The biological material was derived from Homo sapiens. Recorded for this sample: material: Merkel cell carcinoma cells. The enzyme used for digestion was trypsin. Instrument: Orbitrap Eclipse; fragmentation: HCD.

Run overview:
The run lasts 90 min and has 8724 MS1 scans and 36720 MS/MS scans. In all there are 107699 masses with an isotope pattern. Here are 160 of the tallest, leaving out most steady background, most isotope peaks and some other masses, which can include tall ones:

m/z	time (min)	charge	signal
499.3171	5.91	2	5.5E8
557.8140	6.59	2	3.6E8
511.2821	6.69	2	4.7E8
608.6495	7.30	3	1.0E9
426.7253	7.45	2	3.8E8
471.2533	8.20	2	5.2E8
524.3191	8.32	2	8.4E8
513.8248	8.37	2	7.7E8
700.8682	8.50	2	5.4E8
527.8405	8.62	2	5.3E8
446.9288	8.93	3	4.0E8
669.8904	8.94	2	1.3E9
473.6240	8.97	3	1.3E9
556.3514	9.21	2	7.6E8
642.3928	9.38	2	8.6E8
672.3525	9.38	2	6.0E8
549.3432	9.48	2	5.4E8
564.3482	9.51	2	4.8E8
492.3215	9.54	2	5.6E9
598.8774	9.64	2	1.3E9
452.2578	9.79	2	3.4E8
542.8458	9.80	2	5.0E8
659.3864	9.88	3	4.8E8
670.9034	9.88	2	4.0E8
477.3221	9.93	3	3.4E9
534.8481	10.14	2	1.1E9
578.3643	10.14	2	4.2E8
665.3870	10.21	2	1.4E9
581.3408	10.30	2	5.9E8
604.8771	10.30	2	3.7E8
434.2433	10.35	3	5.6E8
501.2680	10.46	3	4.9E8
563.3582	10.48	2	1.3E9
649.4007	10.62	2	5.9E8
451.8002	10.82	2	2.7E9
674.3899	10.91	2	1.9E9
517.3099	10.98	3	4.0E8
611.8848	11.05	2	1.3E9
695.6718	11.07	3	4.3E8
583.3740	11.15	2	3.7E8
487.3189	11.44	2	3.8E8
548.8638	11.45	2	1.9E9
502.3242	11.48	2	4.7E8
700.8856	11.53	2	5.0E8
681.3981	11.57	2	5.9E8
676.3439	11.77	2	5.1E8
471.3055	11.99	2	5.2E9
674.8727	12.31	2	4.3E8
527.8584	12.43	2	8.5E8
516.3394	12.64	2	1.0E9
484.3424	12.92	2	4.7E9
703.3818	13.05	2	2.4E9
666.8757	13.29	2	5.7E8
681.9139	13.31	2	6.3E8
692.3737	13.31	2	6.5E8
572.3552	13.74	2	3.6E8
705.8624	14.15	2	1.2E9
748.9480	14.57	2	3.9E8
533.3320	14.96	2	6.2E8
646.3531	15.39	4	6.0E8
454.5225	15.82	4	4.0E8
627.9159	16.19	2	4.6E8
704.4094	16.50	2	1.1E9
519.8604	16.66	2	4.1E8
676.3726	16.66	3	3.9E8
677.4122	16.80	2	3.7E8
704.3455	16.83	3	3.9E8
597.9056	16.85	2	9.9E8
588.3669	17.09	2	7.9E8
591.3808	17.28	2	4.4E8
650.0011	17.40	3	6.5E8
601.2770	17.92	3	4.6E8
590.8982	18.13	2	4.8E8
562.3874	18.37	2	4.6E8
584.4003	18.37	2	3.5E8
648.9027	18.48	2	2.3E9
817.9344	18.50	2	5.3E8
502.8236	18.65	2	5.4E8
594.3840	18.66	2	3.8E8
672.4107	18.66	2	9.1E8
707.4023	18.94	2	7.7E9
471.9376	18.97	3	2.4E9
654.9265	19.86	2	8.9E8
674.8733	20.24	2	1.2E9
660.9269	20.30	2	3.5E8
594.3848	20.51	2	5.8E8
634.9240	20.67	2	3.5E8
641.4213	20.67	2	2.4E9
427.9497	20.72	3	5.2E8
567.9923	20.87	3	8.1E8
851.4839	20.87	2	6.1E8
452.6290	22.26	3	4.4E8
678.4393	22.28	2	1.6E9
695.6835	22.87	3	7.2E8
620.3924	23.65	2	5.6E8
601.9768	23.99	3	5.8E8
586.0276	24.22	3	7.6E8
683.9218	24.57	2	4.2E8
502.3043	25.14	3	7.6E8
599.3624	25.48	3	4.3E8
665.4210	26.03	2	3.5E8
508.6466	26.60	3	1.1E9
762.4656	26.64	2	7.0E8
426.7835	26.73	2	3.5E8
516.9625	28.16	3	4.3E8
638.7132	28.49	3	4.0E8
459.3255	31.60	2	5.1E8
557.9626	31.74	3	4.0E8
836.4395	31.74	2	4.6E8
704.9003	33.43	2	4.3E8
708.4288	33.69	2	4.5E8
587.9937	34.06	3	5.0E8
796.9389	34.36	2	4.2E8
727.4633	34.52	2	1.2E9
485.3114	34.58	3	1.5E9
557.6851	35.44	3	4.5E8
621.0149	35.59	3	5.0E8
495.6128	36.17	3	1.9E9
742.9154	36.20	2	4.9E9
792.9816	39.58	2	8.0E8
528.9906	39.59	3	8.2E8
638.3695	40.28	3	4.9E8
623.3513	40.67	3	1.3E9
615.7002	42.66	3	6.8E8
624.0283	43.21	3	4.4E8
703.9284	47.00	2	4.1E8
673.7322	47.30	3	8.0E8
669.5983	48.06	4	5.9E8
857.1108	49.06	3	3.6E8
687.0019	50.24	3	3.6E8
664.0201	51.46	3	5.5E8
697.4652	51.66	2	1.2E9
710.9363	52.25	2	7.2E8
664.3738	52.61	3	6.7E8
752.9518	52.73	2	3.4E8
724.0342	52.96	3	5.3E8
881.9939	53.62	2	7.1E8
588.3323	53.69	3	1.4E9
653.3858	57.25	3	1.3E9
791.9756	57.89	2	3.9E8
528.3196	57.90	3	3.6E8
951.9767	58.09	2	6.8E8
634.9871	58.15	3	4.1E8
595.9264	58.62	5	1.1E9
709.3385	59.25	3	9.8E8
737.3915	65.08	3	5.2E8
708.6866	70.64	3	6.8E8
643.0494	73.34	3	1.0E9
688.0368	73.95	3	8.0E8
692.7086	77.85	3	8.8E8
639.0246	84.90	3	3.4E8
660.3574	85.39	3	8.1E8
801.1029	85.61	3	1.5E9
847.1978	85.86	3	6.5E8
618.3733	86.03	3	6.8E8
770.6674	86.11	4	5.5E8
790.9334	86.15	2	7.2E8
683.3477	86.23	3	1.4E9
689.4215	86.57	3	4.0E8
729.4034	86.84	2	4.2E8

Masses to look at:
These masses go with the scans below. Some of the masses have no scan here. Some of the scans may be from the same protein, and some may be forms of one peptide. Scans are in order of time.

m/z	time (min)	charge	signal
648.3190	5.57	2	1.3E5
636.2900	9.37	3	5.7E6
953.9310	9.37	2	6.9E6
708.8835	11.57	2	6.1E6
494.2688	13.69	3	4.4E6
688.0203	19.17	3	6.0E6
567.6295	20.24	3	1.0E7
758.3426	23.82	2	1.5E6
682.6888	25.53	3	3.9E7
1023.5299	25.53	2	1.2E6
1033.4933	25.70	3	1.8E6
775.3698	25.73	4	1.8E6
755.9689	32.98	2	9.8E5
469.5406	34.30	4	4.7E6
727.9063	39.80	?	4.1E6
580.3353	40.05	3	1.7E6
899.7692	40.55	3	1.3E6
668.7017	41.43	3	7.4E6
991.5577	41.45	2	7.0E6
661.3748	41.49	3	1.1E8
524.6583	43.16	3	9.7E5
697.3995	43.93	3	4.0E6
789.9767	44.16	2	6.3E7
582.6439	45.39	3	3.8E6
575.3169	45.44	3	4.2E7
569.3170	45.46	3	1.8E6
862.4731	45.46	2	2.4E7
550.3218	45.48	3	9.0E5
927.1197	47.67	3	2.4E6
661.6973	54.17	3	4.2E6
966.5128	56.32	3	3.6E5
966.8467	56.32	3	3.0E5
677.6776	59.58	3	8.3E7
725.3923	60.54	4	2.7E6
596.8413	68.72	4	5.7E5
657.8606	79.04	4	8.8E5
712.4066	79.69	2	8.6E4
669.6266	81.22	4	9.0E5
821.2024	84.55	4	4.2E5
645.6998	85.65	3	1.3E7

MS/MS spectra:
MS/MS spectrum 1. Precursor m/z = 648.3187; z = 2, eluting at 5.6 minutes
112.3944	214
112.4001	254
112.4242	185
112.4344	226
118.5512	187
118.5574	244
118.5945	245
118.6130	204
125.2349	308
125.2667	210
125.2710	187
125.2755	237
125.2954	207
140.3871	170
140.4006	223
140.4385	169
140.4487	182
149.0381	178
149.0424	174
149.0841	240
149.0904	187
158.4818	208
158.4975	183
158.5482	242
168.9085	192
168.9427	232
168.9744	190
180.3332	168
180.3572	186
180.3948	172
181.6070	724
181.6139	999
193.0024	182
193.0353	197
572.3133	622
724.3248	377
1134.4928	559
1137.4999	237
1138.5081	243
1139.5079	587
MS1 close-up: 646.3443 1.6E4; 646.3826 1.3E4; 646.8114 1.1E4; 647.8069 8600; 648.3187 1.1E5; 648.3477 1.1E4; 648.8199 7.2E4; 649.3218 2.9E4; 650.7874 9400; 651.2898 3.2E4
Suggested sequence: (+304.21)-SGC(+57.02)DVNSPR, 60%; other, 40%
Protein: Rabankyrin-5 (ANKFY1, Q9P2R3), if the peptide is right
Fragment annotation:
* 572.3133 = y5
* 724.3248 = b4

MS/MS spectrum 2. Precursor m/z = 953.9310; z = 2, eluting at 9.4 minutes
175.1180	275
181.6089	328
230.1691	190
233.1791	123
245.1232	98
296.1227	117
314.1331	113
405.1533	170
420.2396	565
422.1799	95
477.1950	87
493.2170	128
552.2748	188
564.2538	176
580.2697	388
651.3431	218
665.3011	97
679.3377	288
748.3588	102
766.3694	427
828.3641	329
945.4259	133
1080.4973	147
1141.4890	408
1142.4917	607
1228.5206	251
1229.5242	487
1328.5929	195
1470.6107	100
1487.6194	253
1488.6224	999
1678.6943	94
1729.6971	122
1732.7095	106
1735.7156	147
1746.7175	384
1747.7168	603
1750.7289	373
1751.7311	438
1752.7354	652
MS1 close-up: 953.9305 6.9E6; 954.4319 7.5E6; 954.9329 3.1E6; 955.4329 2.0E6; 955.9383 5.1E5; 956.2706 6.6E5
Suggested sequence: (+304.21)-DC(+57.02)VSPSEYTAAC(+57.02)SR, 99%
Protein: Vacuolar protein sorting-associated protein 28 homolog (VPS28, Q9UK41)
Fragment annotation:
* 175.1180 = y1
* 245.1232 = y2-NH3
* 296.1227 = internal PSE-H2O
* 314.1331 = internal PSE
* 405.1533 = y3-NH3
* 420.2396 = b1
* 422.1799 = y3
* 477.1950 = internal PSEY
* 493.2170 = y4
* 552.2748 = a2
* 564.2538 = y5
* 580.2697 = b2
* 651.3431 = a3
* 665.3011 = y6
* 679.3377 = b3
* 748.3588 = b4-H2O
* 766.3694 = b4
* 828.3641 = y7
* 1141.4890 = y10
* 1228.5206 = y11
* 1487.6194 = y13

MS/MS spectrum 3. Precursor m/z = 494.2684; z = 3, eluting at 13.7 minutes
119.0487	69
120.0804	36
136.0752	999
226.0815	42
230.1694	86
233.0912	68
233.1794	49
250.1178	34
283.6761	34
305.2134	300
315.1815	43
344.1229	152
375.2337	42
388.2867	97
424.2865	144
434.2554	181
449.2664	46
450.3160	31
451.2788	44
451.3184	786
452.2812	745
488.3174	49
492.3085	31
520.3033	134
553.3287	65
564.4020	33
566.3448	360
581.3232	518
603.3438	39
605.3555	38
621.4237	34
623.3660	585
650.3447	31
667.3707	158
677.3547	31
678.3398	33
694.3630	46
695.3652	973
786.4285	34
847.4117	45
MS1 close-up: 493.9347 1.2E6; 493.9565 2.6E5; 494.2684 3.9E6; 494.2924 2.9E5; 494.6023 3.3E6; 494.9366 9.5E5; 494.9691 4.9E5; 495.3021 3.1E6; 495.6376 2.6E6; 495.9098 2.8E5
Suggested sequence: (+304.21)-FENYGDK(+304.21), 99%
Protein: Heterogeneous nuclear ribonucleoprotein U-like protein 1 (HNRNPUL1, Q9BUJ2)
Fragment annotation:
* 120.0804 = immonium F
* 136.0752 = immonium Y
* 283.6761 = y2²⁺
* 305.2134 = tag ion
* 424.2865 = a1
* 451.3184 = y1
* 452.2812 = b1
* 553.3287 = a2
* 566.3448 = y2
* 581.3232 = b2
* 605.3555 = y3-H2O
* 623.3660 = y3
* 667.3707 = a3
* 677.3547 = b3-H2O
* 678.3398 = b3-NH3
* 695.3652 = b3
* 786.4285 = y4

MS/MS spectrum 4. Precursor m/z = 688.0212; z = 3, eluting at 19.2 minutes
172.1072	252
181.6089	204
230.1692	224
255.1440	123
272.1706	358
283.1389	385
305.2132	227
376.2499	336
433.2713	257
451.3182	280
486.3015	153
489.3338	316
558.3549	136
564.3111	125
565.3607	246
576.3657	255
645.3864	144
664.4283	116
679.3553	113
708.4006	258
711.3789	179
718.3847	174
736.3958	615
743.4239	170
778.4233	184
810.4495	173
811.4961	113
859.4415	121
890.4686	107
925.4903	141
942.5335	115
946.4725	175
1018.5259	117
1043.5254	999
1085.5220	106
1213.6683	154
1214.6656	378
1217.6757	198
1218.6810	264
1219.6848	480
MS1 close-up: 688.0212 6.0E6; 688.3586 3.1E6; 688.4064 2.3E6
Suggested sequence: (+304.21)-TADSVFC(+57.02)PHYEK(+304.21), 90%
Protein: Ephrin-B2 (EFNB2, P52799)
Fragment annotation:
* 305.2132 = tag ion
* 451.3182 = y1
* 679.3553 = b4
* 743.4239 = y3
* 778.4233 = b5
* 925.4903 = b6
* 1085.5220 = b7
Further peaks fit a co-eluting peptide: (+304.21)-ALSC(+57.02)PGQPSNC(+57.02)VTIPR, charge 3, m/z 687.69; its peaks: y2 272.1706, y4 486.3015, b2 489.3338, b3 576.3657, b4 736.3958, y7 859.4415, b6 890.4686, y8 946.4725, b7 1018.5259, y9 1043.5254

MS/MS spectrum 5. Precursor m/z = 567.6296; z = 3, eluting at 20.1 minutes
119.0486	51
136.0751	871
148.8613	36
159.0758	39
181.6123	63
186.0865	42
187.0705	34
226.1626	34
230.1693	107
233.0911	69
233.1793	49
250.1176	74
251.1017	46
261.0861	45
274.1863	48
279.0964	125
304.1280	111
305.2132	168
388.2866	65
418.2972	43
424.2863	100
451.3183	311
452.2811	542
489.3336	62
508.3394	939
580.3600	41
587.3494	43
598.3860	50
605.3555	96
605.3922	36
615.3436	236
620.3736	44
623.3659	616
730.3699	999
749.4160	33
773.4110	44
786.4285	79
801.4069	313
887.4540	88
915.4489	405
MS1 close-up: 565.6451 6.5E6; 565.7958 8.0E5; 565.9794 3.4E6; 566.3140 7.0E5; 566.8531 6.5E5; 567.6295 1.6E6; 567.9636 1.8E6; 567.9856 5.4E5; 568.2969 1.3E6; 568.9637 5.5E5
Suggested sequence: (+304.21)-FYDANYDGK(+304.21), 99%
Protein: Microtubule-associated protein RP/EB family member 2 (MAPRE2, Q15555)
Fragment annotation:
* 136.0751 = immonium Y
* 159.0758 = internal DA-CO
* 186.0865 = internal AN
* 187.0705 = internal DA
* 226.1626 = y1²⁺
* 251.1017 = internal YD-CO
* 279.0964 = internal YD
* 305.2132 = tag ion
* 424.2863 = a1
* 451.3183 = y1
* 452.2811 = b1
* 508.3394 = y2
* 587.3494 = a2
* 605.3555 = y3-H2O
* 615.3436 = b2
* 623.3659 = y3
* 730.3699 = b3
* 773.4110 = a4
* 786.4285 = y4
* 801.4069 = b4
* 887.4540 = a5
* 915.4489 = b5

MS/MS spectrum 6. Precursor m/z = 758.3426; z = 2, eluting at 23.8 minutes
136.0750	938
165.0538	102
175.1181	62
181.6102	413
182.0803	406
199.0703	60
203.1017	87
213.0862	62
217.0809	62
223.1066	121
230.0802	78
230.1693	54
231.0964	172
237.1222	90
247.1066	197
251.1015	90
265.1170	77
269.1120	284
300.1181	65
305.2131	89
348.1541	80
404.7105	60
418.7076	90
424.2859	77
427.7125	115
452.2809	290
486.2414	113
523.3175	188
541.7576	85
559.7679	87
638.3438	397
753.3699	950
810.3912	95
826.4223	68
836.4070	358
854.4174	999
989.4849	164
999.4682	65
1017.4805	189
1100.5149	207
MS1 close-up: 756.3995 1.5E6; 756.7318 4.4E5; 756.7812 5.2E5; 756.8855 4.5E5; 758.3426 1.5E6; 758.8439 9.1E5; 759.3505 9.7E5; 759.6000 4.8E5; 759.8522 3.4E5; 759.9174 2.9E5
Suggested sequence: (+304.21)-FADDTYTESY, 99%
Protein: Ras-related protein Rab-1A (RAB1A, P62820) (or a close relative)
Fragment annotation:
* 136.0750 = immonium Y
* 182.0803 = y1
* 199.0703 = internal DT-H2O
* 203.1017 = internal TE-CO
* 213.0862 = internal TE-H2O
* 217.0809 = internal DT
* 231.0964 = internal TE
* 237.1222 = internal TY-CO
* 247.1066 = internal TY-H2O
* 251.1015 = y2-H2O
* 265.1170 = internal TY
* 269.1120 = y2
* 305.2131 = tag ion
* 424.2859 = a1
* 452.2809 = b1
* 523.3175 = b2
* 638.3438 = b3
* 753.3699 = b4
* 826.4223 = a5
* 836.4070 = b5-H2O
* 854.4174 = b5
* 989.4849 = a6
* 999.4682 = b6-H2O
* 1017.4805 = b6
* 1100.5149 = b7-H2O

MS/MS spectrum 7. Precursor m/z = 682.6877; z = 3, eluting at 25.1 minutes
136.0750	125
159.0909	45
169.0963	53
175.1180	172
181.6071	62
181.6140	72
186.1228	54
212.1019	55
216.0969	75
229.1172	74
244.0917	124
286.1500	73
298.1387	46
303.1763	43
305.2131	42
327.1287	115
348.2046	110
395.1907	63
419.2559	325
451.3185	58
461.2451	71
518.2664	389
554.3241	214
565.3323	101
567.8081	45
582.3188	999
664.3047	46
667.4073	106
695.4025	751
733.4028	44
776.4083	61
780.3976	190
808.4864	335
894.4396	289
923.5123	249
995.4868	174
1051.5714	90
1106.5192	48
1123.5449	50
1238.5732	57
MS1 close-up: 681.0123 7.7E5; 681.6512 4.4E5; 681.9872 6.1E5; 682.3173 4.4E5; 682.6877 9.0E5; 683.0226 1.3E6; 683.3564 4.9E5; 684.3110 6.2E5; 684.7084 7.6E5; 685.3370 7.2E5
Suggested sequence: (+304.21)-NYILDQTNVYGSAQR, 99%
Protein: Heterogeneous nuclear ribonucleoprotein U-like protein 1 (HNRNPUL1, Q9BUJ2)
Fragment annotation:
* 136.0750 = immonium Y
* 175.1180 = y1
* 216.0969 = internal TN
* 229.1172 = internal LD
* 244.0917 = internal DQ
* 286.1500 = y2-NH3
* 303.1763 = y2
* 305.2131 = tag ion
* 419.2559 = b1
* 461.2451 = y4
* 518.2664 = y5
* 554.3241 = a2
* 582.3188 = b2
* 664.3047 = y6-NH3
* 667.4073 = a3
* 695.4025 = b3
* 780.3976 = y7
* 808.4864 = b4
* 894.4396 = y8
* 923.5123 = b5
* 995.4868 = y9
* 1051.5714 = b6
* 1106.5192 = y10-NH3
* 1123.5449 = y10
* 1238.5732 = y11

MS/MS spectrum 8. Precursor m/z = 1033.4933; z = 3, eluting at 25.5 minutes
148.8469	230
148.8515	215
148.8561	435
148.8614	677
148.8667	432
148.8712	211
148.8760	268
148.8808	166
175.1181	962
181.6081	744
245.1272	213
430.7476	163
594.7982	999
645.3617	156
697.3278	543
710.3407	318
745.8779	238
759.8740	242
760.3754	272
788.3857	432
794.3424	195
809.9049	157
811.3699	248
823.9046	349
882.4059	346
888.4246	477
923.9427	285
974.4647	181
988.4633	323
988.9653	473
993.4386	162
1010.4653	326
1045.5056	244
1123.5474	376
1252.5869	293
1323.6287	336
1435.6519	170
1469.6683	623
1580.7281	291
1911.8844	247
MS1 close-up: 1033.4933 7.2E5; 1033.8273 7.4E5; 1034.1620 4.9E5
Suggested sequence: (+304.21)-GSGRPEGGADSSGVGAEAELQANPFYDR, 90%
Protein: ATP synthase mitochondrial F1 complex assembly factor 1 (ATPAF1, Q5TC12)
Fragment annotation:
* 175.1181 = y1
* 245.1272 = internal PF
* 594.7982 = b10²⁺
* 645.3617 = b4-NH3
* 697.3278 = y5
* 710.3407 = b13²⁺
* 759.8740 = b14²⁺
* 760.3754 = b14²⁺ isotope
* 788.3857 = b15²⁺
* 794.3424 = y6-NH3
* 811.3699 = y6
* 823.9046 = b16²⁺
* 882.4059 = y7
* 888.4246 = b17²⁺
* 923.9427 = b18²⁺
* 988.4633 = b19²⁺
* 988.9653 = b19²⁺ isotope
* 993.4386 = y8-NH3
* 1010.4653 = y8
* 1123.5474 = y9
* 1252.5869 = y10
* 1323.6287 = y11
* 1435.6519 = y12-NH3
* 1580.7281 = y14

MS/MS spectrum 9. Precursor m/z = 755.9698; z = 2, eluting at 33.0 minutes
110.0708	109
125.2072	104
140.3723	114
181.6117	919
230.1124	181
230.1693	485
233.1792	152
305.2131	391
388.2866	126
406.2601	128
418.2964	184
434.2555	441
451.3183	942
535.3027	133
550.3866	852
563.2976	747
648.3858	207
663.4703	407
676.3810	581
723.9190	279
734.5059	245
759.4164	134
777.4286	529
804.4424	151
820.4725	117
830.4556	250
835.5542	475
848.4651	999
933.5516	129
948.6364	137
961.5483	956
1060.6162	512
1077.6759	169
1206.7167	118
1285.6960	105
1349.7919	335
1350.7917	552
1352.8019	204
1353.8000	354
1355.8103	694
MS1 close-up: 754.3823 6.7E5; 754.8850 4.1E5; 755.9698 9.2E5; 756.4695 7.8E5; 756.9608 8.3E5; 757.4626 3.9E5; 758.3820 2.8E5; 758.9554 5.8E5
Suggested sequence: (+304.21)-EEITAIVK(+304.21), 99%
Protein: Arf-GAP with Rho-GAP domain, ANK repeat and PH domain-containing protein 1 (ARAP1, Q96P48)
Fragment annotation:
* 305.2131 = tag ion
* 406.2601 = a1
* 434.2555 = b1
* 451.3183 = y1
* 535.3027 = a2
* 550.3866 = y2
* 563.2976 = b2
* 648.3858 = a3
* 663.4703 = y3
* 676.3810 = b3
* 734.5059 = y4
* 759.4164 = b4-H2O
* 777.4286 = b4
* 820.4725 = a5
* 830.4556 = b5-H2O
* 835.5542 = y5
* 848.4651 = b5
* 933.5516 = a6
* 948.6364 = y6
* 961.5483 = b6
* 1060.6162 = b7
* 1077.6759 = y7

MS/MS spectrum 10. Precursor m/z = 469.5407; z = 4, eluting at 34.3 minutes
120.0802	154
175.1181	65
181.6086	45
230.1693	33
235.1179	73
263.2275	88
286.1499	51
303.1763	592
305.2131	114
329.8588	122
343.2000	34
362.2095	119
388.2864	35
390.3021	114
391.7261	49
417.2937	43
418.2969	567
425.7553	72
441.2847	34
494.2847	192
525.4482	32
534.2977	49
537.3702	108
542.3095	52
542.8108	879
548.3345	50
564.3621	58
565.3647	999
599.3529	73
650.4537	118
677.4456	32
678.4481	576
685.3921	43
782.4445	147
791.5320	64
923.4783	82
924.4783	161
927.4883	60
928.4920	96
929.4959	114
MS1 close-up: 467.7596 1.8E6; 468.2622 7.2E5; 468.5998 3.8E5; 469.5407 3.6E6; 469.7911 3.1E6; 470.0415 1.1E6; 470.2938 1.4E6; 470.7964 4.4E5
Suggested sequence: (+304.21)-LFLLPHK(+304.21)DQR, 99%
Protein: FACT complex subunit SSRP1 (SSRP1, Q08945)
Fragment annotation:
* 120.0802 = immonium F
* 175.1181 = y1
* 235.1179 = internal PH
* 286.1499 = y2-NH3
* 303.1763 = y2
* 305.2131 = tag ion
* 329.8588 = y5³⁺
* 362.2095 = y6³⁺
* 390.3021 = a1
* 418.2969 = b1
* 425.7553 = y4²⁺
* 494.2847 = y5²⁺
* 534.2977 = y6-NH3²⁺
* 537.3702 = a2
* 542.8108 = y6²⁺
* 548.3345 = internal K(+304.21)D
* 565.3647 = b2
* 599.3529 = y7²⁺
* 650.4537 = a3
* 678.4481 = b3
* 685.3921 = internal HK(+304.21)D
* 782.4445 = internal PHK(+304.21)D
* 791.5320 = b4

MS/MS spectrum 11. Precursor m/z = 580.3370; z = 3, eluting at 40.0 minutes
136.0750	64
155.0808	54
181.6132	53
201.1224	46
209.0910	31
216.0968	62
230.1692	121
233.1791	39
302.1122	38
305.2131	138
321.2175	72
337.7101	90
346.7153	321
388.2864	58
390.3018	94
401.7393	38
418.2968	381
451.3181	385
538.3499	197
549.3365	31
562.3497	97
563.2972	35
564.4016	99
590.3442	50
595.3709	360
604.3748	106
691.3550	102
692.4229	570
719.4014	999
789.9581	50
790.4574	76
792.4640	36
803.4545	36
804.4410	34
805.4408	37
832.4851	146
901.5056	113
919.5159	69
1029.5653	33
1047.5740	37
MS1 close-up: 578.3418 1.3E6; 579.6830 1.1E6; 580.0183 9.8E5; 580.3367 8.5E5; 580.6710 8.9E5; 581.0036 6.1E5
Suggested sequence: (+304.21)-IWDISQPGSK(+304.21), 99%
Protein: Isoform 3 of Transducin-like enhancer protein 3 (TLE3, Q04726-3) (or a close relative)
Fragment annotation:
* 155.0808 = internal PG
* 201.1224 = internal IS
* 216.0968 = internal SQ
* 302.1122 = internal WD
* 305.2131 = tag ion
* 337.7101 = y4-H2O²⁺
* 346.7153 = y4²⁺
* 390.3018 = a1
* 401.7393 = y5-H2O²⁺
* 418.2968 = b1
* 451.3181 = y1
* 538.3499 = y2
* 595.3709 = y3
* 604.3748 = b2
* 692.4229 = y4
* 719.4014 = b3
* 803.4545 = y5-NH3
* 832.4851 = b4
* 901.5056 = b5-H2O
* 919.5159 = b5
* 1029.5653 = b6-H2O
* 1047.5740 = b6

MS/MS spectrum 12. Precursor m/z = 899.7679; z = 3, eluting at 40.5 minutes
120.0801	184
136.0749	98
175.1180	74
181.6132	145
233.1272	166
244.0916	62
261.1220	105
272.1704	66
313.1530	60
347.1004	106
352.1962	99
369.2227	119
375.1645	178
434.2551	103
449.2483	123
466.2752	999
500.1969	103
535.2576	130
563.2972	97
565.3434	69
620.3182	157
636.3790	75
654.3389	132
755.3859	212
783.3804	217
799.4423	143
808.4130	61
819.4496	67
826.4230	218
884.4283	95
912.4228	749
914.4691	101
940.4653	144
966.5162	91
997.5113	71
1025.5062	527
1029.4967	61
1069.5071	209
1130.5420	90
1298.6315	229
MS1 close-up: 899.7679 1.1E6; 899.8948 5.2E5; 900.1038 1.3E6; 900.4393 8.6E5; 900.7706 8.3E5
Suggested sequence: (+304.21)-EEGYELPYNPATDDYAVPPPR, 99%
Protein: Docking protein 1 (DOK1, Q99704)
Fragment annotation:
* 136.0749 = immonium Y
* 175.1180 = y1
* 233.1272 = internal PY-CO
* 261.1220 = internal PY
* 272.1704 = y2
* 352.1962 = y3-NH3
* 369.2227 = y3
* 375.1645 = internal PYN
* 434.2551 = b1
* 449.2483 = y4-NH3
* 466.2752 = y4
* 500.1969 = internal PATDD
* 563.2972 = b2
* 565.3434 = y5
* 620.3182 = b3
* 636.3790 = y6
* 755.3859 = a4
* 783.3804 = b4
* 799.4423 = y7
* 884.4283 = y16-H2O²⁺
* 912.4228 = b5
* 914.4691 = y8
* 997.5113 = a6
* 1025.5062 = b6
* 1029.4967 = y9
* 1130.5420 = y10
* 1298.6315 = y12

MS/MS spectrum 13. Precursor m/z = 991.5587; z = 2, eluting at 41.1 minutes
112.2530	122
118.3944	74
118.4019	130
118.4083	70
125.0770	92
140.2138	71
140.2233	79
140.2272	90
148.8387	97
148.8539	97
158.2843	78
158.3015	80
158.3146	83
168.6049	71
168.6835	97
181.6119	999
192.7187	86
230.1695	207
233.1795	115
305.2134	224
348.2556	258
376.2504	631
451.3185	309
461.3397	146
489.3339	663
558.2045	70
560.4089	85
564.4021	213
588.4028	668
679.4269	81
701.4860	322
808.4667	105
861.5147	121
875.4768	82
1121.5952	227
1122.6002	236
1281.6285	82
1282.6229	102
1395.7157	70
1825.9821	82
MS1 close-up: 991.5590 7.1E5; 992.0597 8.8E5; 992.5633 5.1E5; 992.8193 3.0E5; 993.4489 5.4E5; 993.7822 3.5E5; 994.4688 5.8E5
Suggested sequence: (+304.21)-AIVIC(+57.02)PTDEDLK(+304.21), 99%
Protein: Heterogeneous nuclear ribonucleoprotein U-like protein 1 (HNRNPUL1, Q9BUJ2)
Fragment annotation:
* 305.2134 = tag ion
* 348.2556 = a1
* 376.2504 = b1
* 451.3185 = y1
* 461.3397 = a2
* 489.3339 = b2
* 558.2045 = internal PTDED
* 560.4089 = a3
* 564.4021 = y2
* 588.4028 = b3
* 679.4269 = y3
* 701.4860 = b4
* 808.4667 = y4
* 861.5147 = b5
* 1121.5952 = y7
* 1122.6002 = y7 isotope
* 1281.6285 = y8
* 1282.6229 = y8 isotope

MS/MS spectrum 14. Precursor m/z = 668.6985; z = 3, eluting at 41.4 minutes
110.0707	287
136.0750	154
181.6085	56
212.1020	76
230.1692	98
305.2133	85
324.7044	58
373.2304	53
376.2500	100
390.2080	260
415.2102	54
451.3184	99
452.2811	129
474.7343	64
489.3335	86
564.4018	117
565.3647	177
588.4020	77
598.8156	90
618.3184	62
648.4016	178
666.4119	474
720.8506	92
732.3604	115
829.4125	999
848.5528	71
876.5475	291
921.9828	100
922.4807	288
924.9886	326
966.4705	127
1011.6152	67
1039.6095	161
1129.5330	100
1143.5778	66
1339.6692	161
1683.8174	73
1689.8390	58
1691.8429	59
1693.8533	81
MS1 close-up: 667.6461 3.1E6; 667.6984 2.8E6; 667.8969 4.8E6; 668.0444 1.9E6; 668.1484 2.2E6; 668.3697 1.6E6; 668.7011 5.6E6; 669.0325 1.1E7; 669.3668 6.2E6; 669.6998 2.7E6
Suggested sequence: (+304.21)-AIVIC(+57.02)PTDEDLK(+304.21) with a sodium ion in place of a proton (+21.982 Da); the site is not settled, 40%; other, 60%
Protein: Heterogeneous nuclear ribonucleoprotein U-like protein 1 (HNRNPUL1, Q9BUJ2), if the peptide is right
Fragment annotation:
* 305.2133 = tag ion
* 376.2500 = b1
* 451.3184 = y1
* 489.3335 = b2
* 564.4018 = y2
* 588.4020 = b3
* 1143.5778 = y7

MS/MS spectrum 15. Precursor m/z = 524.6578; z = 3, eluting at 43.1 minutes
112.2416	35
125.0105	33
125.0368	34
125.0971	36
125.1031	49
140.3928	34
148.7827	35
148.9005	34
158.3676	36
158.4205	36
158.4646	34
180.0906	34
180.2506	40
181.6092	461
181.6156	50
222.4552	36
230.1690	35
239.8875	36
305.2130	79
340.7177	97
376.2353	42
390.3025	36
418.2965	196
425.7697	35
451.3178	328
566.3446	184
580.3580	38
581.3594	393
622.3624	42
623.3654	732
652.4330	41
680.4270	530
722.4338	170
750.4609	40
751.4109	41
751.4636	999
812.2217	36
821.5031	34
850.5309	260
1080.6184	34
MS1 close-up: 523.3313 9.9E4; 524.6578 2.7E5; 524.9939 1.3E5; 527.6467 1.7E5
Suggested sequence: (+304.21)-LYVAVVGDK(+304.21), 99%
Protein: Arf-GAP with Rho-GAP domain, ANK repeat and PH domain-containing protein 1 (ARAP1, Q96P48)
Fragment annotation:
* 305.2130 = tag ion
* 390.3025 = a1
* 418.2965 = b1
* 451.3178 = y1
* 566.3446 = y2
* 581.3594 = b2
* 623.3654 = y3
* 652.4330 = a3
* 680.4270 = b3
* 722.4338 = y4
* 751.4636 = b4
* 821.5031 = y5
* 850.5309 = b5

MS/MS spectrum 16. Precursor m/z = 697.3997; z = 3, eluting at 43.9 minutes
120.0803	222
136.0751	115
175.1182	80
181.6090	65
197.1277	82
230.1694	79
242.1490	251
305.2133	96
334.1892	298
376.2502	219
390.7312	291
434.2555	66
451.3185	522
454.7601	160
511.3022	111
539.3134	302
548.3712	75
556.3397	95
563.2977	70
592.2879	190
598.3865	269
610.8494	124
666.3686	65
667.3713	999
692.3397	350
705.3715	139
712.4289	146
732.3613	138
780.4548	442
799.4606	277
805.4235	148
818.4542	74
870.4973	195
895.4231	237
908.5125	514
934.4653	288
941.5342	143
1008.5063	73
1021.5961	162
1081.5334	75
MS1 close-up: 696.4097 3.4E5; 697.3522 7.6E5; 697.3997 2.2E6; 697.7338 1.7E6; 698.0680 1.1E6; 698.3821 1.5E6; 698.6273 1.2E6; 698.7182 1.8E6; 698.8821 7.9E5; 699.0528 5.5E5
Suggested sequence: (+304.21)-AYQLQLQAASNFK(+304.21), 99%
Protein: Casein kinase II subunit beta (CSNK2B, P67870)
Fragment annotation:
* 120.0803 = immonium F
* 136.0751 = immonium Y
* 242.1490 = internal QL
* 305.2133 = tag ion
* 376.2502 = b1
* 451.3185 = y1
* 539.3134 = b2
* 598.3865 = y2
* 667.3713 = b3
* 712.4289 = y3
* 780.4548 = b4
* 799.4606 = y4
* 870.4973 = y5
* 908.5125 = b5
* 941.5342 = y6
* 1021.5961 = b6

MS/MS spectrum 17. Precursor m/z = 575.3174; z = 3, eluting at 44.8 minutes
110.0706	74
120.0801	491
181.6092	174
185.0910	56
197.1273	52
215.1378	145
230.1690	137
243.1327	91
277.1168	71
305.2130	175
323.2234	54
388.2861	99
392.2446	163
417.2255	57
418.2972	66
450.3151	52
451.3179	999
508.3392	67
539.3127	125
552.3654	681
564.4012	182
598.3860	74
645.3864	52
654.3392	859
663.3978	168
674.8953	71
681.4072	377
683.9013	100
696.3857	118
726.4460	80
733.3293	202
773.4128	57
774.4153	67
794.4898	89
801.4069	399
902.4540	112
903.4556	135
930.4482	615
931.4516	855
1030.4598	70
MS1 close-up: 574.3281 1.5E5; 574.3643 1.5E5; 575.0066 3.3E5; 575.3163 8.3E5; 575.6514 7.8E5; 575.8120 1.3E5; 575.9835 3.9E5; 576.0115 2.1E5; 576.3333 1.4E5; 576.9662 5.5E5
Suggested sequence: (+304.21)-SFDFEIETK(+304.21), 99%
Protein: FACT complex subunit SSRP1 (SSRP1, Q08945)
Fragment annotation:
* 120.0801 = immonium F
* 215.1378 = internal EI-CO
* 243.1327 = internal EI
* 277.1168 = internal FE
* 305.2130 = tag ion
* 392.2446 = b1
* 451.3179 = y1
* 539.3127 = b2
* 552.3654 = y2
* 654.3392 = b3
* 663.3978 = y3-H2O
* 681.4072 = y3
* 773.4128 = a4
* 794.4898 = y4
* 801.4069 = b4
* 902.4540 = a5
* 930.4482 = b5

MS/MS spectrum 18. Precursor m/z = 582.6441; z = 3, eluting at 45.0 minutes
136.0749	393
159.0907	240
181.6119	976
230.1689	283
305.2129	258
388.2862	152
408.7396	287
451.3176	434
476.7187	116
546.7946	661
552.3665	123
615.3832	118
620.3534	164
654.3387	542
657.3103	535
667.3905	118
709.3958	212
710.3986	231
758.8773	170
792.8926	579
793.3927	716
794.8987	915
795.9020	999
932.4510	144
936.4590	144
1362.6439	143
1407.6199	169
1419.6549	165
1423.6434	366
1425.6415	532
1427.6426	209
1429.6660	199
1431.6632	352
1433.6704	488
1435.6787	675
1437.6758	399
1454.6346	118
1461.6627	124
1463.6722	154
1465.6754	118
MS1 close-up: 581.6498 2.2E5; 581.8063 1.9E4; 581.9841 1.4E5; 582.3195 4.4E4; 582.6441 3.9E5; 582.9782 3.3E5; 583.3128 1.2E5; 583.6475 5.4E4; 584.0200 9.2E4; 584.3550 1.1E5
Suggested sequence: (+304.21)-SFDFEIETK(+304.21) with a sodium ion in place of a proton (+21.982 Da); the site is not settled, 40%; other, 60%
Protein: FACT complex subunit SSRP1 (SSRP1, Q08945), if the peptide is right
Fragment annotation:
* 305.2129 = tag ion
* 408.7396 = y4²⁺
* 451.3176 = y1
* 546.7946 = y6²⁺
* 552.3665 = y2
* 654.3387 = b3

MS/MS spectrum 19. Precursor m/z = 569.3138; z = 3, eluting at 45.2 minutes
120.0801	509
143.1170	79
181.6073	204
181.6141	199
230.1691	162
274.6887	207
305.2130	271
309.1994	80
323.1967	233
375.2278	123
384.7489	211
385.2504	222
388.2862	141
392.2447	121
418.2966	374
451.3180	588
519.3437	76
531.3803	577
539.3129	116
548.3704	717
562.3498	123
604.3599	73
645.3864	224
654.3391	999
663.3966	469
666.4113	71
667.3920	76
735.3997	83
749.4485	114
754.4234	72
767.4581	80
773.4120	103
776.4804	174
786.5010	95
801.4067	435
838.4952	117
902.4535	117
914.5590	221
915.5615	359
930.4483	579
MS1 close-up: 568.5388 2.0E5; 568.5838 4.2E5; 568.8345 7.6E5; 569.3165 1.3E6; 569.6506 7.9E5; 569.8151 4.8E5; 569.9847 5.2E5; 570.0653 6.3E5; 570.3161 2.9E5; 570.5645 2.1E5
Compared with scan 17, the neutral mass is about 18.01 Da lighter. Shared peaks include that scan's b1, b2, b3, b4, b5 and y1. Shifted by that mass: scan 17's y3 to 663.3966, y4 to 776.4804.
Suggested sequence: (+304.21)-SFDFEIET(-18.01)K(+304.21), 70%; (+304.21)-SFDFEIE(-18.01)TK(+304.21), 15%
The site of the modification is ambiguous.
Protein: FACT complex subunit SSRP1 (SSRP1, Q08945)
Fragment annotation, taking the likeliest candidate:
* 120.0801 = immonium F
* 305.2130 = tag ion
* 323.1967 = y3-H2O²⁺
* 392.2447 = b1
* 451.3180 = y1
* 539.3129 = b2
* 645.3864 = y3-H2O
* 654.3391 = b3
* 663.3966 = y3
* 773.4120 = a4
* 776.4804 = y4
* 801.4067 = b4
* 902.4535 = a5
* 930.4483 = b5

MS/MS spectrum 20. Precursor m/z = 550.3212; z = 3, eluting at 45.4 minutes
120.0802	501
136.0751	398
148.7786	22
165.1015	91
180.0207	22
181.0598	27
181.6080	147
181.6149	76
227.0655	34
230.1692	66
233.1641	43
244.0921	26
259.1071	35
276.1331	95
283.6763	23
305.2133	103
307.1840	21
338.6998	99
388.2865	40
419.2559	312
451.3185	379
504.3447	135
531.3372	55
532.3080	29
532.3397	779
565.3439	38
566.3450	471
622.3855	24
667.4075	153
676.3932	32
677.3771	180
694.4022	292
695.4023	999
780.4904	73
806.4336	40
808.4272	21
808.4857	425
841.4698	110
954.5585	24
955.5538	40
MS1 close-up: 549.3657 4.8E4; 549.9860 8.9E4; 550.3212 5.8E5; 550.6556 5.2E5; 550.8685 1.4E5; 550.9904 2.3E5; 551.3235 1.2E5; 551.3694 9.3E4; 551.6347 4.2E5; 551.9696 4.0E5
Suggested sequence: (+304.21)-NLYIFQDK(+304.21), 99%
Protein: Serine/threonine-protein phosphatase 2A 55 kDa regulatory subunit B alpha isoform (PPP2R2A, P63151) (or a close relative)
Fragment annotation:
* 120.0802 = immonium F
* 136.0751 = immonium Y
* 244.0921 = internal QD
* 276.1331 = internal FQ
* 283.6763 = y2²⁺
* 305.2133 = tag ion
* 338.6998 = y3-H2O²⁺
* 419.2559 = b1
* 451.3185 = y1
* 504.3447 = a2
* 532.3397 = b2
* 566.3450 = y2
* 667.4075 = a3
* 676.3932 = y3-H2O
* 677.3771 = y3-NH3
* 694.4022 = y3
* 695.4023 = b3
* 780.4904 = a4
* 808.4857 = b4
* 841.4698 = y4
* 954.5585 = y5
* 955.5538 = b5

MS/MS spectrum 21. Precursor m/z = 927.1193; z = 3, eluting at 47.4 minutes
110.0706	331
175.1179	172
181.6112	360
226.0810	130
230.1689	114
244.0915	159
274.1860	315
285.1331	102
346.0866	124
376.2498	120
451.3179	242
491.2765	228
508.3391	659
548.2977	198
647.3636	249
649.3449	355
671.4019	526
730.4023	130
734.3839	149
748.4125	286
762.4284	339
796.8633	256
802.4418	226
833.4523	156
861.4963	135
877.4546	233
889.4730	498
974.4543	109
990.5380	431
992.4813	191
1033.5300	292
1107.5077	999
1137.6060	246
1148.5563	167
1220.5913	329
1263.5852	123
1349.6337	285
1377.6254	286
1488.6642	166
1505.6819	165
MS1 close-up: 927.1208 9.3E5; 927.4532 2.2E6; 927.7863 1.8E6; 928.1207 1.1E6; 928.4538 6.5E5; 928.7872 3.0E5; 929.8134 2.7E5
Suggested sequence: (+304.21)-NEVTLEFHQNDDAEVSLMEVR, 99%
Protein: FACT complex subunit SSRP1 (SSRP1, Q08945)
Fragment annotation:
* 110.0706 = immonium H
* 175.1179 = y1
* 274.1860 = y2
* 285.1331 = internal FH
* 548.2977 = b2
* 647.3636 = b3
* 730.4023 = b4-H2O
* 734.3839 = y6
* 748.4125 = b4
* 833.4523 = y7
* 861.4963 = b5
* 990.5380 = b6
* 1033.5300 = y9
* 1137.6060 = b7
* 1148.5563 = y10
* 1263.5852 = y11
* 1377.6254 = y12
* 1488.6642 = y13-NH3
* 1505.6819 = y13
Further peaks fit a co-eluting peptide: (+304.21)-ADTGLDDDIENEADISMYGK(+304.21), charge 3, m/z 927.45; its peaks: y1 451.3179, b2 491.2765, y2 508.3391, b4 649.3449, y3 671.4019, b5 762.4284, y4 802.4418, b6 877.4546, y5 889.4730, b7 992.4813, b8 1107.5077, b9 1220.5913, b10 1349.6337

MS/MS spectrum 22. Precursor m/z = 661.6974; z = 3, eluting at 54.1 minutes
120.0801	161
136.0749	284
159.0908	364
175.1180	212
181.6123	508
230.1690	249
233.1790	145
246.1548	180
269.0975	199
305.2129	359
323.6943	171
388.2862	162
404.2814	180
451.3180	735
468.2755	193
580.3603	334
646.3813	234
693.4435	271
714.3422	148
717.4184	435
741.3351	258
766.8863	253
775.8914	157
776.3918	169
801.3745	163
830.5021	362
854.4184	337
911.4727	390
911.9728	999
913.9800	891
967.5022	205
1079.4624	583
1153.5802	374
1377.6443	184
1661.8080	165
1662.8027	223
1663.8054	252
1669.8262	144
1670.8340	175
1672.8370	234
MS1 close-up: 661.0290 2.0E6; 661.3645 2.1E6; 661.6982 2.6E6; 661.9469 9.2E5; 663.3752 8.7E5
Suggested sequence: unidentified

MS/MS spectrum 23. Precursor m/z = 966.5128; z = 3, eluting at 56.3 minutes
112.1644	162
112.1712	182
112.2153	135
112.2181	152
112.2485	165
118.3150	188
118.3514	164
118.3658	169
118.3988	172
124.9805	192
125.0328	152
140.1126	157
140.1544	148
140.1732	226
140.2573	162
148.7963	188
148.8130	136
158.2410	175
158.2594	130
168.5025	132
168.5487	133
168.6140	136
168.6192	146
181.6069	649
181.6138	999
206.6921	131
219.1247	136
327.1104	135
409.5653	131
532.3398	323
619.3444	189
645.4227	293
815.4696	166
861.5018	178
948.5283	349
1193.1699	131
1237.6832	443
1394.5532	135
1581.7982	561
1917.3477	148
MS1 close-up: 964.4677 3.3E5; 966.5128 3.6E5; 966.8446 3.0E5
Suggested sequence: (+304.21)-VQLSESPASLPSC(+57.02)PPVETALINQR, 90%
Protein: Isoform 2 of Autophagy-related protein 2 homolog A (ATG2A, Q2TAZ0-3)
Fragment annotation:
* 532.3398 = b2
* 619.3444 = y11²⁺
* 645.4227 = b3
* 815.4696 = y7
* 861.5018 = b5
* 948.5283 = b6
* 1237.6832 = y11
* 1581.7982 = y14

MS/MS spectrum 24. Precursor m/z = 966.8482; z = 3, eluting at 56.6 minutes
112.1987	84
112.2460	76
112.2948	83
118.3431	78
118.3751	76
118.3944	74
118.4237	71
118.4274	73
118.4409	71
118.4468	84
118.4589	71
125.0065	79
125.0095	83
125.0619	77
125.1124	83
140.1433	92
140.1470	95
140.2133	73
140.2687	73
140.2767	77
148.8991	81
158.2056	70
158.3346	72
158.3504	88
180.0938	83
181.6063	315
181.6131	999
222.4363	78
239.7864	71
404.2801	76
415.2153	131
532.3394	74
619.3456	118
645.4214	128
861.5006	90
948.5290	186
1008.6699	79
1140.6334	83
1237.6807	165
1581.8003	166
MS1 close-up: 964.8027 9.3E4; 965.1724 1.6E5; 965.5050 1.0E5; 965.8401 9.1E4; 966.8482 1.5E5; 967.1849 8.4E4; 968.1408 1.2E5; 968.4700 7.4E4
Suggested sequence: (+304.21)-VQLSESPASLPSC(+57.02)PPVETALINQR as its M+1 isotope, 90%
Protein: Isoform 2 of Autophagy-related protein 2 homolog A (ATG2A, Q2TAZ0-3)
Fragment annotation:
* 404.2801 = b1
* 415.2153 = internal ETAL
* 532.3394 = b2
* 619.3456 = y11²⁺
* 645.4214 = b3
* 861.5006 = b5
* 948.5290 = b6
* 1140.6334 = y10
* 1237.6807 = y11
* 1581.8003 = y14

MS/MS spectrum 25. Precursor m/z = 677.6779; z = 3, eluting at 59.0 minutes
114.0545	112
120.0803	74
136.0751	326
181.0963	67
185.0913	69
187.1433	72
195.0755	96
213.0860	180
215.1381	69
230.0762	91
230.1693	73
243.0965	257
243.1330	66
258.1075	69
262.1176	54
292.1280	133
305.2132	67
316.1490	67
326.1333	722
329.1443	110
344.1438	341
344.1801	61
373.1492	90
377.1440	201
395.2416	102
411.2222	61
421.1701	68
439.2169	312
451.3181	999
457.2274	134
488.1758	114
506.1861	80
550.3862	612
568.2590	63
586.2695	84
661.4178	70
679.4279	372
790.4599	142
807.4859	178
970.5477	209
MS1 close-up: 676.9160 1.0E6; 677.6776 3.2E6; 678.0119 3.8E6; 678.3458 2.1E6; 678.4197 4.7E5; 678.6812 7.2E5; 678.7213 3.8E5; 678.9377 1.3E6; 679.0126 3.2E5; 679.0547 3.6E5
Suggested sequence: (+42.01)-AETLEFNDVYQEVK(+304.21), 99%
Protein: FACT complex subunit SSRP1 (SSRP1, Q08945)
Fragment annotation:
* 114.0545 = b1
* 120.0803 = immonium F
* 136.0751 = immonium Y
* 187.1433 = internal TL-CO
* 215.1381 = internal TL
* 230.0762 = internal ND
* 243.0965 = b2
* 243.1330 = internal LE
* 258.1075 = internal QE
* 262.1176 = internal FN
* 292.1280 = internal YQ
* 305.2132 = tag ion
* 316.1490 = a3
* 326.1333 = b3-H2O
* 329.1443 = internal NDV
* 344.1438 = b3
* 344.1801 = internal ETL
* 377.1440 = internal FND
* 395.2416 = y4-H2O²⁺
* 421.1701 = internal YQE
* 439.2169 = b4-H2O
* 451.3181 = y1
* 457.2274 = b4
* 506.1861 = internal EFND
* 550.3862 = y2
* 568.2590 = b5-H2O
* 586.2695 = b5
* 661.4178 = y3-H2O
* 679.4279 = y3
* 790.4599 = y4-NH3
* 807.4859 = y4
* 970.5477 = y5

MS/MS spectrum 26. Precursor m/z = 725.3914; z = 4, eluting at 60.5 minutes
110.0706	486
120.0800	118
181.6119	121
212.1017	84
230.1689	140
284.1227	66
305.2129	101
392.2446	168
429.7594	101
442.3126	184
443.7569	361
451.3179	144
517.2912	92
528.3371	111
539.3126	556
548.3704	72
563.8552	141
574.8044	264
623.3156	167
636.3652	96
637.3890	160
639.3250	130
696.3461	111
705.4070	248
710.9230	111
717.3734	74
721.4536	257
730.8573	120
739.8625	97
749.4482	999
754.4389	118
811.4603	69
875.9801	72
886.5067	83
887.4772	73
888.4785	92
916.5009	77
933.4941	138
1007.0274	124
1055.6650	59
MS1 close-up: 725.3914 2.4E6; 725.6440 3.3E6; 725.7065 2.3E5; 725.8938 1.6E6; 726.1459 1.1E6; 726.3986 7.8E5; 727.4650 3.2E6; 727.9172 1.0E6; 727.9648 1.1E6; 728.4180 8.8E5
Suggested sequence: (+304.21)-SFPLHFDENSFFAGDK(+304.21)K(+304.21), 99%
Protein: ERO1-like protein alpha (ERO1A, Q96HE7)
Fragment annotation:
* 110.0706 = immonium H
* 120.0800 = immonium F
* 305.2129 = tag ion
* 392.2446 = b1
* 442.3126 = y2²⁺
* 443.7569 = b5²⁺
* 451.3179 = y1
* 517.2912 = b6²⁺
* 528.3371 = y4²⁺
* 539.3126 = b2
* 563.8552 = y5²⁺
* 574.8044 = b7²⁺
* 636.3652 = b3
* 637.3890 = y6²⁺
* 639.3250 = b8²⁺
* 696.3461 = b9²⁺
* 710.9230 = y7²⁺
* 717.3734 = y13³⁺
* 721.4536 = a4
* 730.8573 = b10-H2O²⁺
* 739.8625 = b10²⁺
* 749.4482 = b4
* 754.4389 = y8²⁺
* 811.4603 = y9²⁺
* 875.9801 = y10²⁺
* 886.5067 = b5
* 933.4941 = y11²⁺
* 1007.0274 = y12²⁺
* 1055.6650 = y4

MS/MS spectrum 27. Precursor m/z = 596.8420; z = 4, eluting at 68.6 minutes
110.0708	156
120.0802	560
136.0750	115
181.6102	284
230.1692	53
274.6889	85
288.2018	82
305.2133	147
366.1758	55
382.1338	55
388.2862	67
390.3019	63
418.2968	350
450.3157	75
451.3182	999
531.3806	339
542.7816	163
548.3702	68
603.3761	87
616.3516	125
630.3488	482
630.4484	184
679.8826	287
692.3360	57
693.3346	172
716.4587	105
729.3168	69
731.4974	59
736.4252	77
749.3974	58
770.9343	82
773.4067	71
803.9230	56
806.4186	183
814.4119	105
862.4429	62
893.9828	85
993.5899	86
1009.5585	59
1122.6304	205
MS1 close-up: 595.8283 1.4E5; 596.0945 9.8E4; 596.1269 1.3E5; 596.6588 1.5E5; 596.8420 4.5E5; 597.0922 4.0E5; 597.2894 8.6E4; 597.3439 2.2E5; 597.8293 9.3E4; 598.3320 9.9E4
Suggested sequence: (+304.21)-LIVTFDEHVISNNFK(+304.21), 99%
Protein: Rap1 GTPase-activating protein 1 (RAP1GAP, P47736)
Fragment annotation:
* 110.0708 = immonium H
* 120.0802 = immonium F
* 305.2133 = tag ion
* 366.1758 = internal EHV
* 382.1338 = internal DEH
* 390.3019 = a1
* 418.2968 = b1
* 451.3182 = y1
* 531.3806 = b2
* 630.3488 = b8²⁺
* 630.4484 = b3
* 679.8826 = b9²⁺
* 731.4974 = b4
* 736.4252 = b10²⁺
* 770.9343 = b11-H2O²⁺
* 893.9828 = b13²⁺
* 993.5899 = b6
* 1009.5585 = y6-NH3
* 1122.6304 = b7
Further peaks fit a co-eluting peptide: (+304.21)-LQGLPIVAGTMDIR, charge 3, m/z 596.68; its peaks: y2 288.2018, b3 603.3761, y6 692.3360, b4 716.4587, y8 862.4429

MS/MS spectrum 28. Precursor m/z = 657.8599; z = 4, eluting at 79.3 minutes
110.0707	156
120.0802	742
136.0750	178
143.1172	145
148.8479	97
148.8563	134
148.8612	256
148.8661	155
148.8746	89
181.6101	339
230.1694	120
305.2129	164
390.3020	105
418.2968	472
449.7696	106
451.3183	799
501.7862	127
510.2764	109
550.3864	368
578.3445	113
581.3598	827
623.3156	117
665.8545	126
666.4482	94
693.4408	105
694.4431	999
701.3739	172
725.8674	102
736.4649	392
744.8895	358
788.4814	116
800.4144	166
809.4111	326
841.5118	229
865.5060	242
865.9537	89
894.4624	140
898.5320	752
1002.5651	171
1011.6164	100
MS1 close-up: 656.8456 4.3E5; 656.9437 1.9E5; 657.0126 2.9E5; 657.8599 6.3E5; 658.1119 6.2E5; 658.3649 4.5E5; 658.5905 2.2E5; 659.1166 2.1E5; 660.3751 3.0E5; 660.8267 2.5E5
Suggested sequence: (+304.21)-LYLFGLESAEQAHEWVK(+304.21), 99%
Protein: Arf-GAP with Rho-GAP domain, ANK repeat and PH domain-containing protein 1 (ARAP1, Q96P48)
Fragment annotation:
* 110.0707 = immonium H
* 120.0802 = immonium F
* 136.0750 = immonium Y
* 305.2129 = tag ion
* 390.3020 = a1
* 418.2968 = b1
* 451.3183 = y1
* 501.7862 = y5²⁺
* 550.3864 = y2
* 581.3598 = b2
* 665.8545 = y8²⁺
* 666.4482 = a3
* 694.4431 = b3
* 701.3739 = y9²⁺
* 736.4649 = y3
* 744.8895 = y10²⁺
* 809.4111 = y11²⁺
* 841.5118 = b4
* 865.5060 = y4
* 865.9537 = y12²⁺
* 894.4624 = y13²⁺
* 898.5320 = b5
* 1002.5651 = y5
* 1011.6164 = b6

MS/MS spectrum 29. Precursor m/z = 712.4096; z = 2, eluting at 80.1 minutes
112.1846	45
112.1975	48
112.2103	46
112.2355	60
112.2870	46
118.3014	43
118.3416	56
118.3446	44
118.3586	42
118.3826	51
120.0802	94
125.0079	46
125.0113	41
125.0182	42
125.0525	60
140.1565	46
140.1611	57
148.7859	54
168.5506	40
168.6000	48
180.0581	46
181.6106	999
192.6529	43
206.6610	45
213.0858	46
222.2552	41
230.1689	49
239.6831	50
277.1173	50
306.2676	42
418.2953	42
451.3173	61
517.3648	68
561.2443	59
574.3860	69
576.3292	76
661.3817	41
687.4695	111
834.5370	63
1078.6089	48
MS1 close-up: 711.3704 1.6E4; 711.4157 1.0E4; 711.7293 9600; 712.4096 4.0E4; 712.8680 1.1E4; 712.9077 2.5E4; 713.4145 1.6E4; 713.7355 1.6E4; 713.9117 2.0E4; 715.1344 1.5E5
Suggested sequence: no peptide assigned

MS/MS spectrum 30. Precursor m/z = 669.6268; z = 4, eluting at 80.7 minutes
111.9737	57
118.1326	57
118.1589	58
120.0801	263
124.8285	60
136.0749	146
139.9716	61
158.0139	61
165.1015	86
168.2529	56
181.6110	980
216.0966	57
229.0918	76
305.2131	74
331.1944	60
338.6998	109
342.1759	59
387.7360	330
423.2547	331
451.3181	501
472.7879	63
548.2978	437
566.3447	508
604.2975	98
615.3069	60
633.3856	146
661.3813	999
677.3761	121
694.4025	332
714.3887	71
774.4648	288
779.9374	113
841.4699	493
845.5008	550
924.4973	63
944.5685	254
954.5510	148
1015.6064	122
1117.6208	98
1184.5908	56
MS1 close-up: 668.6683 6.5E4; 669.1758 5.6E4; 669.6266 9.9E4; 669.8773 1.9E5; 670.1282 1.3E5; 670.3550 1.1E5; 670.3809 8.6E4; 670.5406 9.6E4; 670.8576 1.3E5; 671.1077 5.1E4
Compared with scan 20, the neutral mass is about 1026.54 Da heavier. Recurring here: that scan's y1, y2, y3, y4 and y5.
Suggested sequence: (+304.21)-ENIIAVATTNNLYIFQDK(+304.21), 99%
Protein: Serine/threonine-protein phosphatase 2A 55 kDa regulatory subunit B alpha isoform (PPP2R2A, P63151)
Fragment annotation:
* 120.0801 = immonium F
* 136.0749 = immonium Y
* 216.0966 = internal TN
* 229.0918 = internal NN
* 305.2131 = tag ion
* 338.6998 = y3-H2O²⁺
* 342.1759 = internal NNL
* 451.3181 = y1
* 548.2978 = b2
* 566.3447 = y2
* 633.3856 = a3
* 661.3813 = b3
* 677.3761 = y3-NH3
* 694.4025 = y3
* 774.4648 = b4
* 841.4699 = y4
* 845.5008 = b5
* 944.5685 = b6
* 954.5510 = y5
* 1015.6064 = b7
* 1117.6208 = y6

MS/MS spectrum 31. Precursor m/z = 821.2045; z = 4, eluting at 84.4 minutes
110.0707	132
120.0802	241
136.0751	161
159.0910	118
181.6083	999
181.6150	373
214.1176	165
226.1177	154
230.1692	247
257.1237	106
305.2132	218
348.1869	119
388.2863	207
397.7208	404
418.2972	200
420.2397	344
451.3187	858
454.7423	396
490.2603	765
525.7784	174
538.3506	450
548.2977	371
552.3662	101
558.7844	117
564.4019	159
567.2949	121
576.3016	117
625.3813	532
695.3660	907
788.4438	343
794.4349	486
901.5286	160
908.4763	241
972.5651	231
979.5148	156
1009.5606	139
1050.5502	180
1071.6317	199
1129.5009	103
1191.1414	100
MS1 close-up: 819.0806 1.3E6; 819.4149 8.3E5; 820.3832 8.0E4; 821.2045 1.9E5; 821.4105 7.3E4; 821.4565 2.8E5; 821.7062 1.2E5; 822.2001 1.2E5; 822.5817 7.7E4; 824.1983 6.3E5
Suggested sequence: (+304.21)-N(+0.98)GAFVNAATLGAQETPLHLVALYSSK(+304.21), 99%
Protein: Rabankyrin-5 (ANKFY1, Q9P2R3)
Fragment annotation:
* 110.0707 = immonium H
* 120.0802 = immonium F
* 136.0751 = immonium Y
* 214.1176 = internal VN
* 257.1237 = internal NAA
* 305.2132 = tag ion
* 420.2397 = b1
* 451.3187 = y1
* 538.3506 = y2
* 548.2977 = b3
* 625.3813 = y3
* 695.3660 = b4
* 788.4438 = y4
* 794.4349 = b5
* 901.5286 = y5
* 908.4763 = b6
* 972.5651 = y6
* 979.5148 = b7
* 1009.5606 = y16²⁺
* 1050.5502 = b8
* 1071.6317 = y7
* 1191.1414 = b21²⁺

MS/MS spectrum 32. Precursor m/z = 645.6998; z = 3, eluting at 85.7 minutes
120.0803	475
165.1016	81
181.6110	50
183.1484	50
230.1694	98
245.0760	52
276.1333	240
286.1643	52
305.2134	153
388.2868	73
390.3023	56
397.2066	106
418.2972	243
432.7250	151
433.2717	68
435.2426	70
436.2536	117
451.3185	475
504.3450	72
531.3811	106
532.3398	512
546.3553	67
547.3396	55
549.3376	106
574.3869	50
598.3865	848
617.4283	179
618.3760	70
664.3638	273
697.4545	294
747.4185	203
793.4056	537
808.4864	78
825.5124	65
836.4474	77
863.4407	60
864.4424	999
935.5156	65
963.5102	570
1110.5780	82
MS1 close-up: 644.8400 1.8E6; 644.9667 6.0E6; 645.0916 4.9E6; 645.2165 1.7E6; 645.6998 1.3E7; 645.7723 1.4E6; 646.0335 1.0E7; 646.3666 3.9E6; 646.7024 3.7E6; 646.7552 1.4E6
Suggested sequence: (+304.21)-MLDEAVFQVFK(+304.21), 99%
Protein: Neuron navigator 1 (NAV1, Q8NEY1)
Fragment annotation:
* 120.0803 = immonium F
* 245.0760 = internal DE
* 276.1333 = internal FQ
* 305.2134 = tag ion
* 436.2536 = b1
* 451.3185 = y1
* 549.3376 = b2
* 598.3865 = y2
* 664.3638 = b3
* 697.4545 = y3
* 793.4056 = b4
* 808.4864 = y4-NH3
* 825.5124 = y4
* 836.4474 = a5
* 864.4424 = b5
* 935.5156 = a6
* 963.5102 = b6
* 1110.5780 = b7

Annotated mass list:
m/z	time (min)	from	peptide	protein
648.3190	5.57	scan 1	(+304.21)-SGC(+57.02)DVNSPR (uncertain)	ANKFY1, if the peptide is right
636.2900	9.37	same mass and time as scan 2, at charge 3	(+304.21)-DC(+57.02)VSPSEYTAAC(+57.02)SR	VPS28
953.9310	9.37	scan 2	(+304.21)-DC(+57.02)VSPSEYTAAC(+57.02)SR	VPS28
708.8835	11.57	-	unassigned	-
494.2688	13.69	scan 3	(+304.21)-FENYGDK(+304.21)	HNRNPUL1
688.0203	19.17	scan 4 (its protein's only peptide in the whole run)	(+304.21)-TADSVFC(+57.02)PHYEK(+304.21)	EFNB2 (rests on one peptide)
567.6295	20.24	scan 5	(+304.21)-FYDANYDGK(+304.21)	MAPRE2
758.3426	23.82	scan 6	(+304.21)-FADDTYTESY	RAB1A (or a close relative)
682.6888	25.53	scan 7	(+304.21)-NYILDQTNVYGSAQR	HNRNPUL1
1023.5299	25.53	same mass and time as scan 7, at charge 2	(+304.21)-NYILDQTNVYGSAQR	HNRNPUL1
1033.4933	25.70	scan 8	(+304.21)-GSGRPEGGADSSGVGAEAELQANPFYDR	ATPAF1
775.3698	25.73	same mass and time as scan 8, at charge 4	(+304.21)-GSGRPEGGADSSGVGAEAELQANPFYDR	ATPAF1
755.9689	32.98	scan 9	(+304.21)-EEITAIVK(+304.21)	ARAP1
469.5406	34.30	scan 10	(+304.21)-LFLLPHK(+304.21)DQR	SSRP1
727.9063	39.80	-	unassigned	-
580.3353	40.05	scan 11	(+304.21)-IWDISQPGSK(+304.21)	TLE3 (or a close relative)
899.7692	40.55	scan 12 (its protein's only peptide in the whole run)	(+304.21)-EEGYELPYNPATDDYAVPPPR	DOK1 (rests on one peptide)
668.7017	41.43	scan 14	(+304.21)-AIVIC(+57.02)PTDEDLK(+304.21) + a sodium ion in place of a proton (+21.982 Da) (site open) (only a guess)	HNRNPUL1, if the peptide is right
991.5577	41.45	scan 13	(+304.21)-AIVIC(+57.02)PTDEDLK(+304.21)	HNRNPUL1
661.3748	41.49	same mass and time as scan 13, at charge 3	(+304.21)-AIVIC(+57.02)PTDEDLK(+304.21)	HNRNPUL1
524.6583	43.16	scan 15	(+304.21)-LYVAVVGDK(+304.21)	ARAP1
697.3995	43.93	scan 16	(+304.21)-AYQLQLQAASNFK(+304.21)	CSNK2B
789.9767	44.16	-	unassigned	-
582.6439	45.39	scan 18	(+304.21)-SFDFEIETK(+304.21) + a sodium ion in place of a proton (+21.982 Da) (site open) (only a guess)	SSRP1, if the peptide is right
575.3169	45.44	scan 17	(+304.21)-SFDFEIETK(+304.21)	SSRP1
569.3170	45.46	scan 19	(+304.21)-SFDFEIET(-18.01)K(+304.21) (site uncertain)	SSRP1
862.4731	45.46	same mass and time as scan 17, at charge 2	(+304.21)-SFDFEIETK(+304.21)	SSRP1
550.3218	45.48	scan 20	(+304.21)-NLYIFQDK(+304.21)	PPP2R2A (or a close relative)
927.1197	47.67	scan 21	(+304.21)-NEVTLEFHQNDDAEVSLMEVR	SSRP1
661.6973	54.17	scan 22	unassigned	-
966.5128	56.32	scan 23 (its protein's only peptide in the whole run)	(+304.21)-VQLSESPASLPSC(+57.02)PPVETALINQR	ATG2A (rests on one peptide)
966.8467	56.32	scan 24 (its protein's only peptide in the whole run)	(+304.21)-VQLSESPASLPSC(+57.02)PPVETALINQR as its M+1 isotope	ATG2A (rests on one peptide)
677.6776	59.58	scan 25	(+42.01)-AETLEFNDVYQEVK(+304.21)	SSRP1
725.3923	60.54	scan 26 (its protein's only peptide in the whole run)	(+304.21)-SFPLHFDENSFFAGDK(+304.21)K(+304.21)	ERO1A (rests on one peptide)
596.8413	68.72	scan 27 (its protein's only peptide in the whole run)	(+304.21)-LIVTFDEHVISNNFK(+304.21)	RAP1GAP (rests on one peptide)
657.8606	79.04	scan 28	(+304.21)-LYLFGLESAEQAHEWVK(+304.21)	ARAP1
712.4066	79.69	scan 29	unassigned	-
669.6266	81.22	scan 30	(+304.21)-ENIIAVATTNNLYIFQDK(+304.21)	PPP2R2A
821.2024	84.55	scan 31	(+304.21)-N(+0.98)GAFVNAATLGAQETPLHLVALYSSK(+304.21)	ANKFY1
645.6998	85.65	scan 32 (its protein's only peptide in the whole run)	(+304.21)-MLDEAVFQVFK(+304.21)	NAV1 (rests on one peptide)

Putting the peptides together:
- Scans 3, 7 and 13: 3 peptides of Heterogeneous nuclear ribonucleoprotein U-like protein 1 (HNRNPUL1, Q9BUJ2). These scans cover residues 316-322, 501-515 and 528-539 of its 856 residues. Scan 14 may belong here too.
- Scans 9, 15 and 28: 3 peptides of Arf-GAP with Rho-GAP domain, ANK repeat and PH domain-containing protein 1 (ARAP1, Q96P48). These scans cover residues 456-464, 827-843 and 1151-1158 of its 1450 residues.
- Scans 10, 17, 19, 21 and 25: 4 peptides of FACT complex subunit SSRP1 (SSRP1, Q08945). These scans cover residues 2-15, 144-164, 242-251 and 388-396 of its 709 residues. Scan 18 may belong here too.
- Scans 20 and 30: 2 peptides of Serine/threonine-protein phosphatase 2A 55 kDa regulatory subunit B alpha isoform (PPP2R2A, P63151). These scans cover residues 428-445 of its 447 residues. 1 of the peptides could also come from a close relative.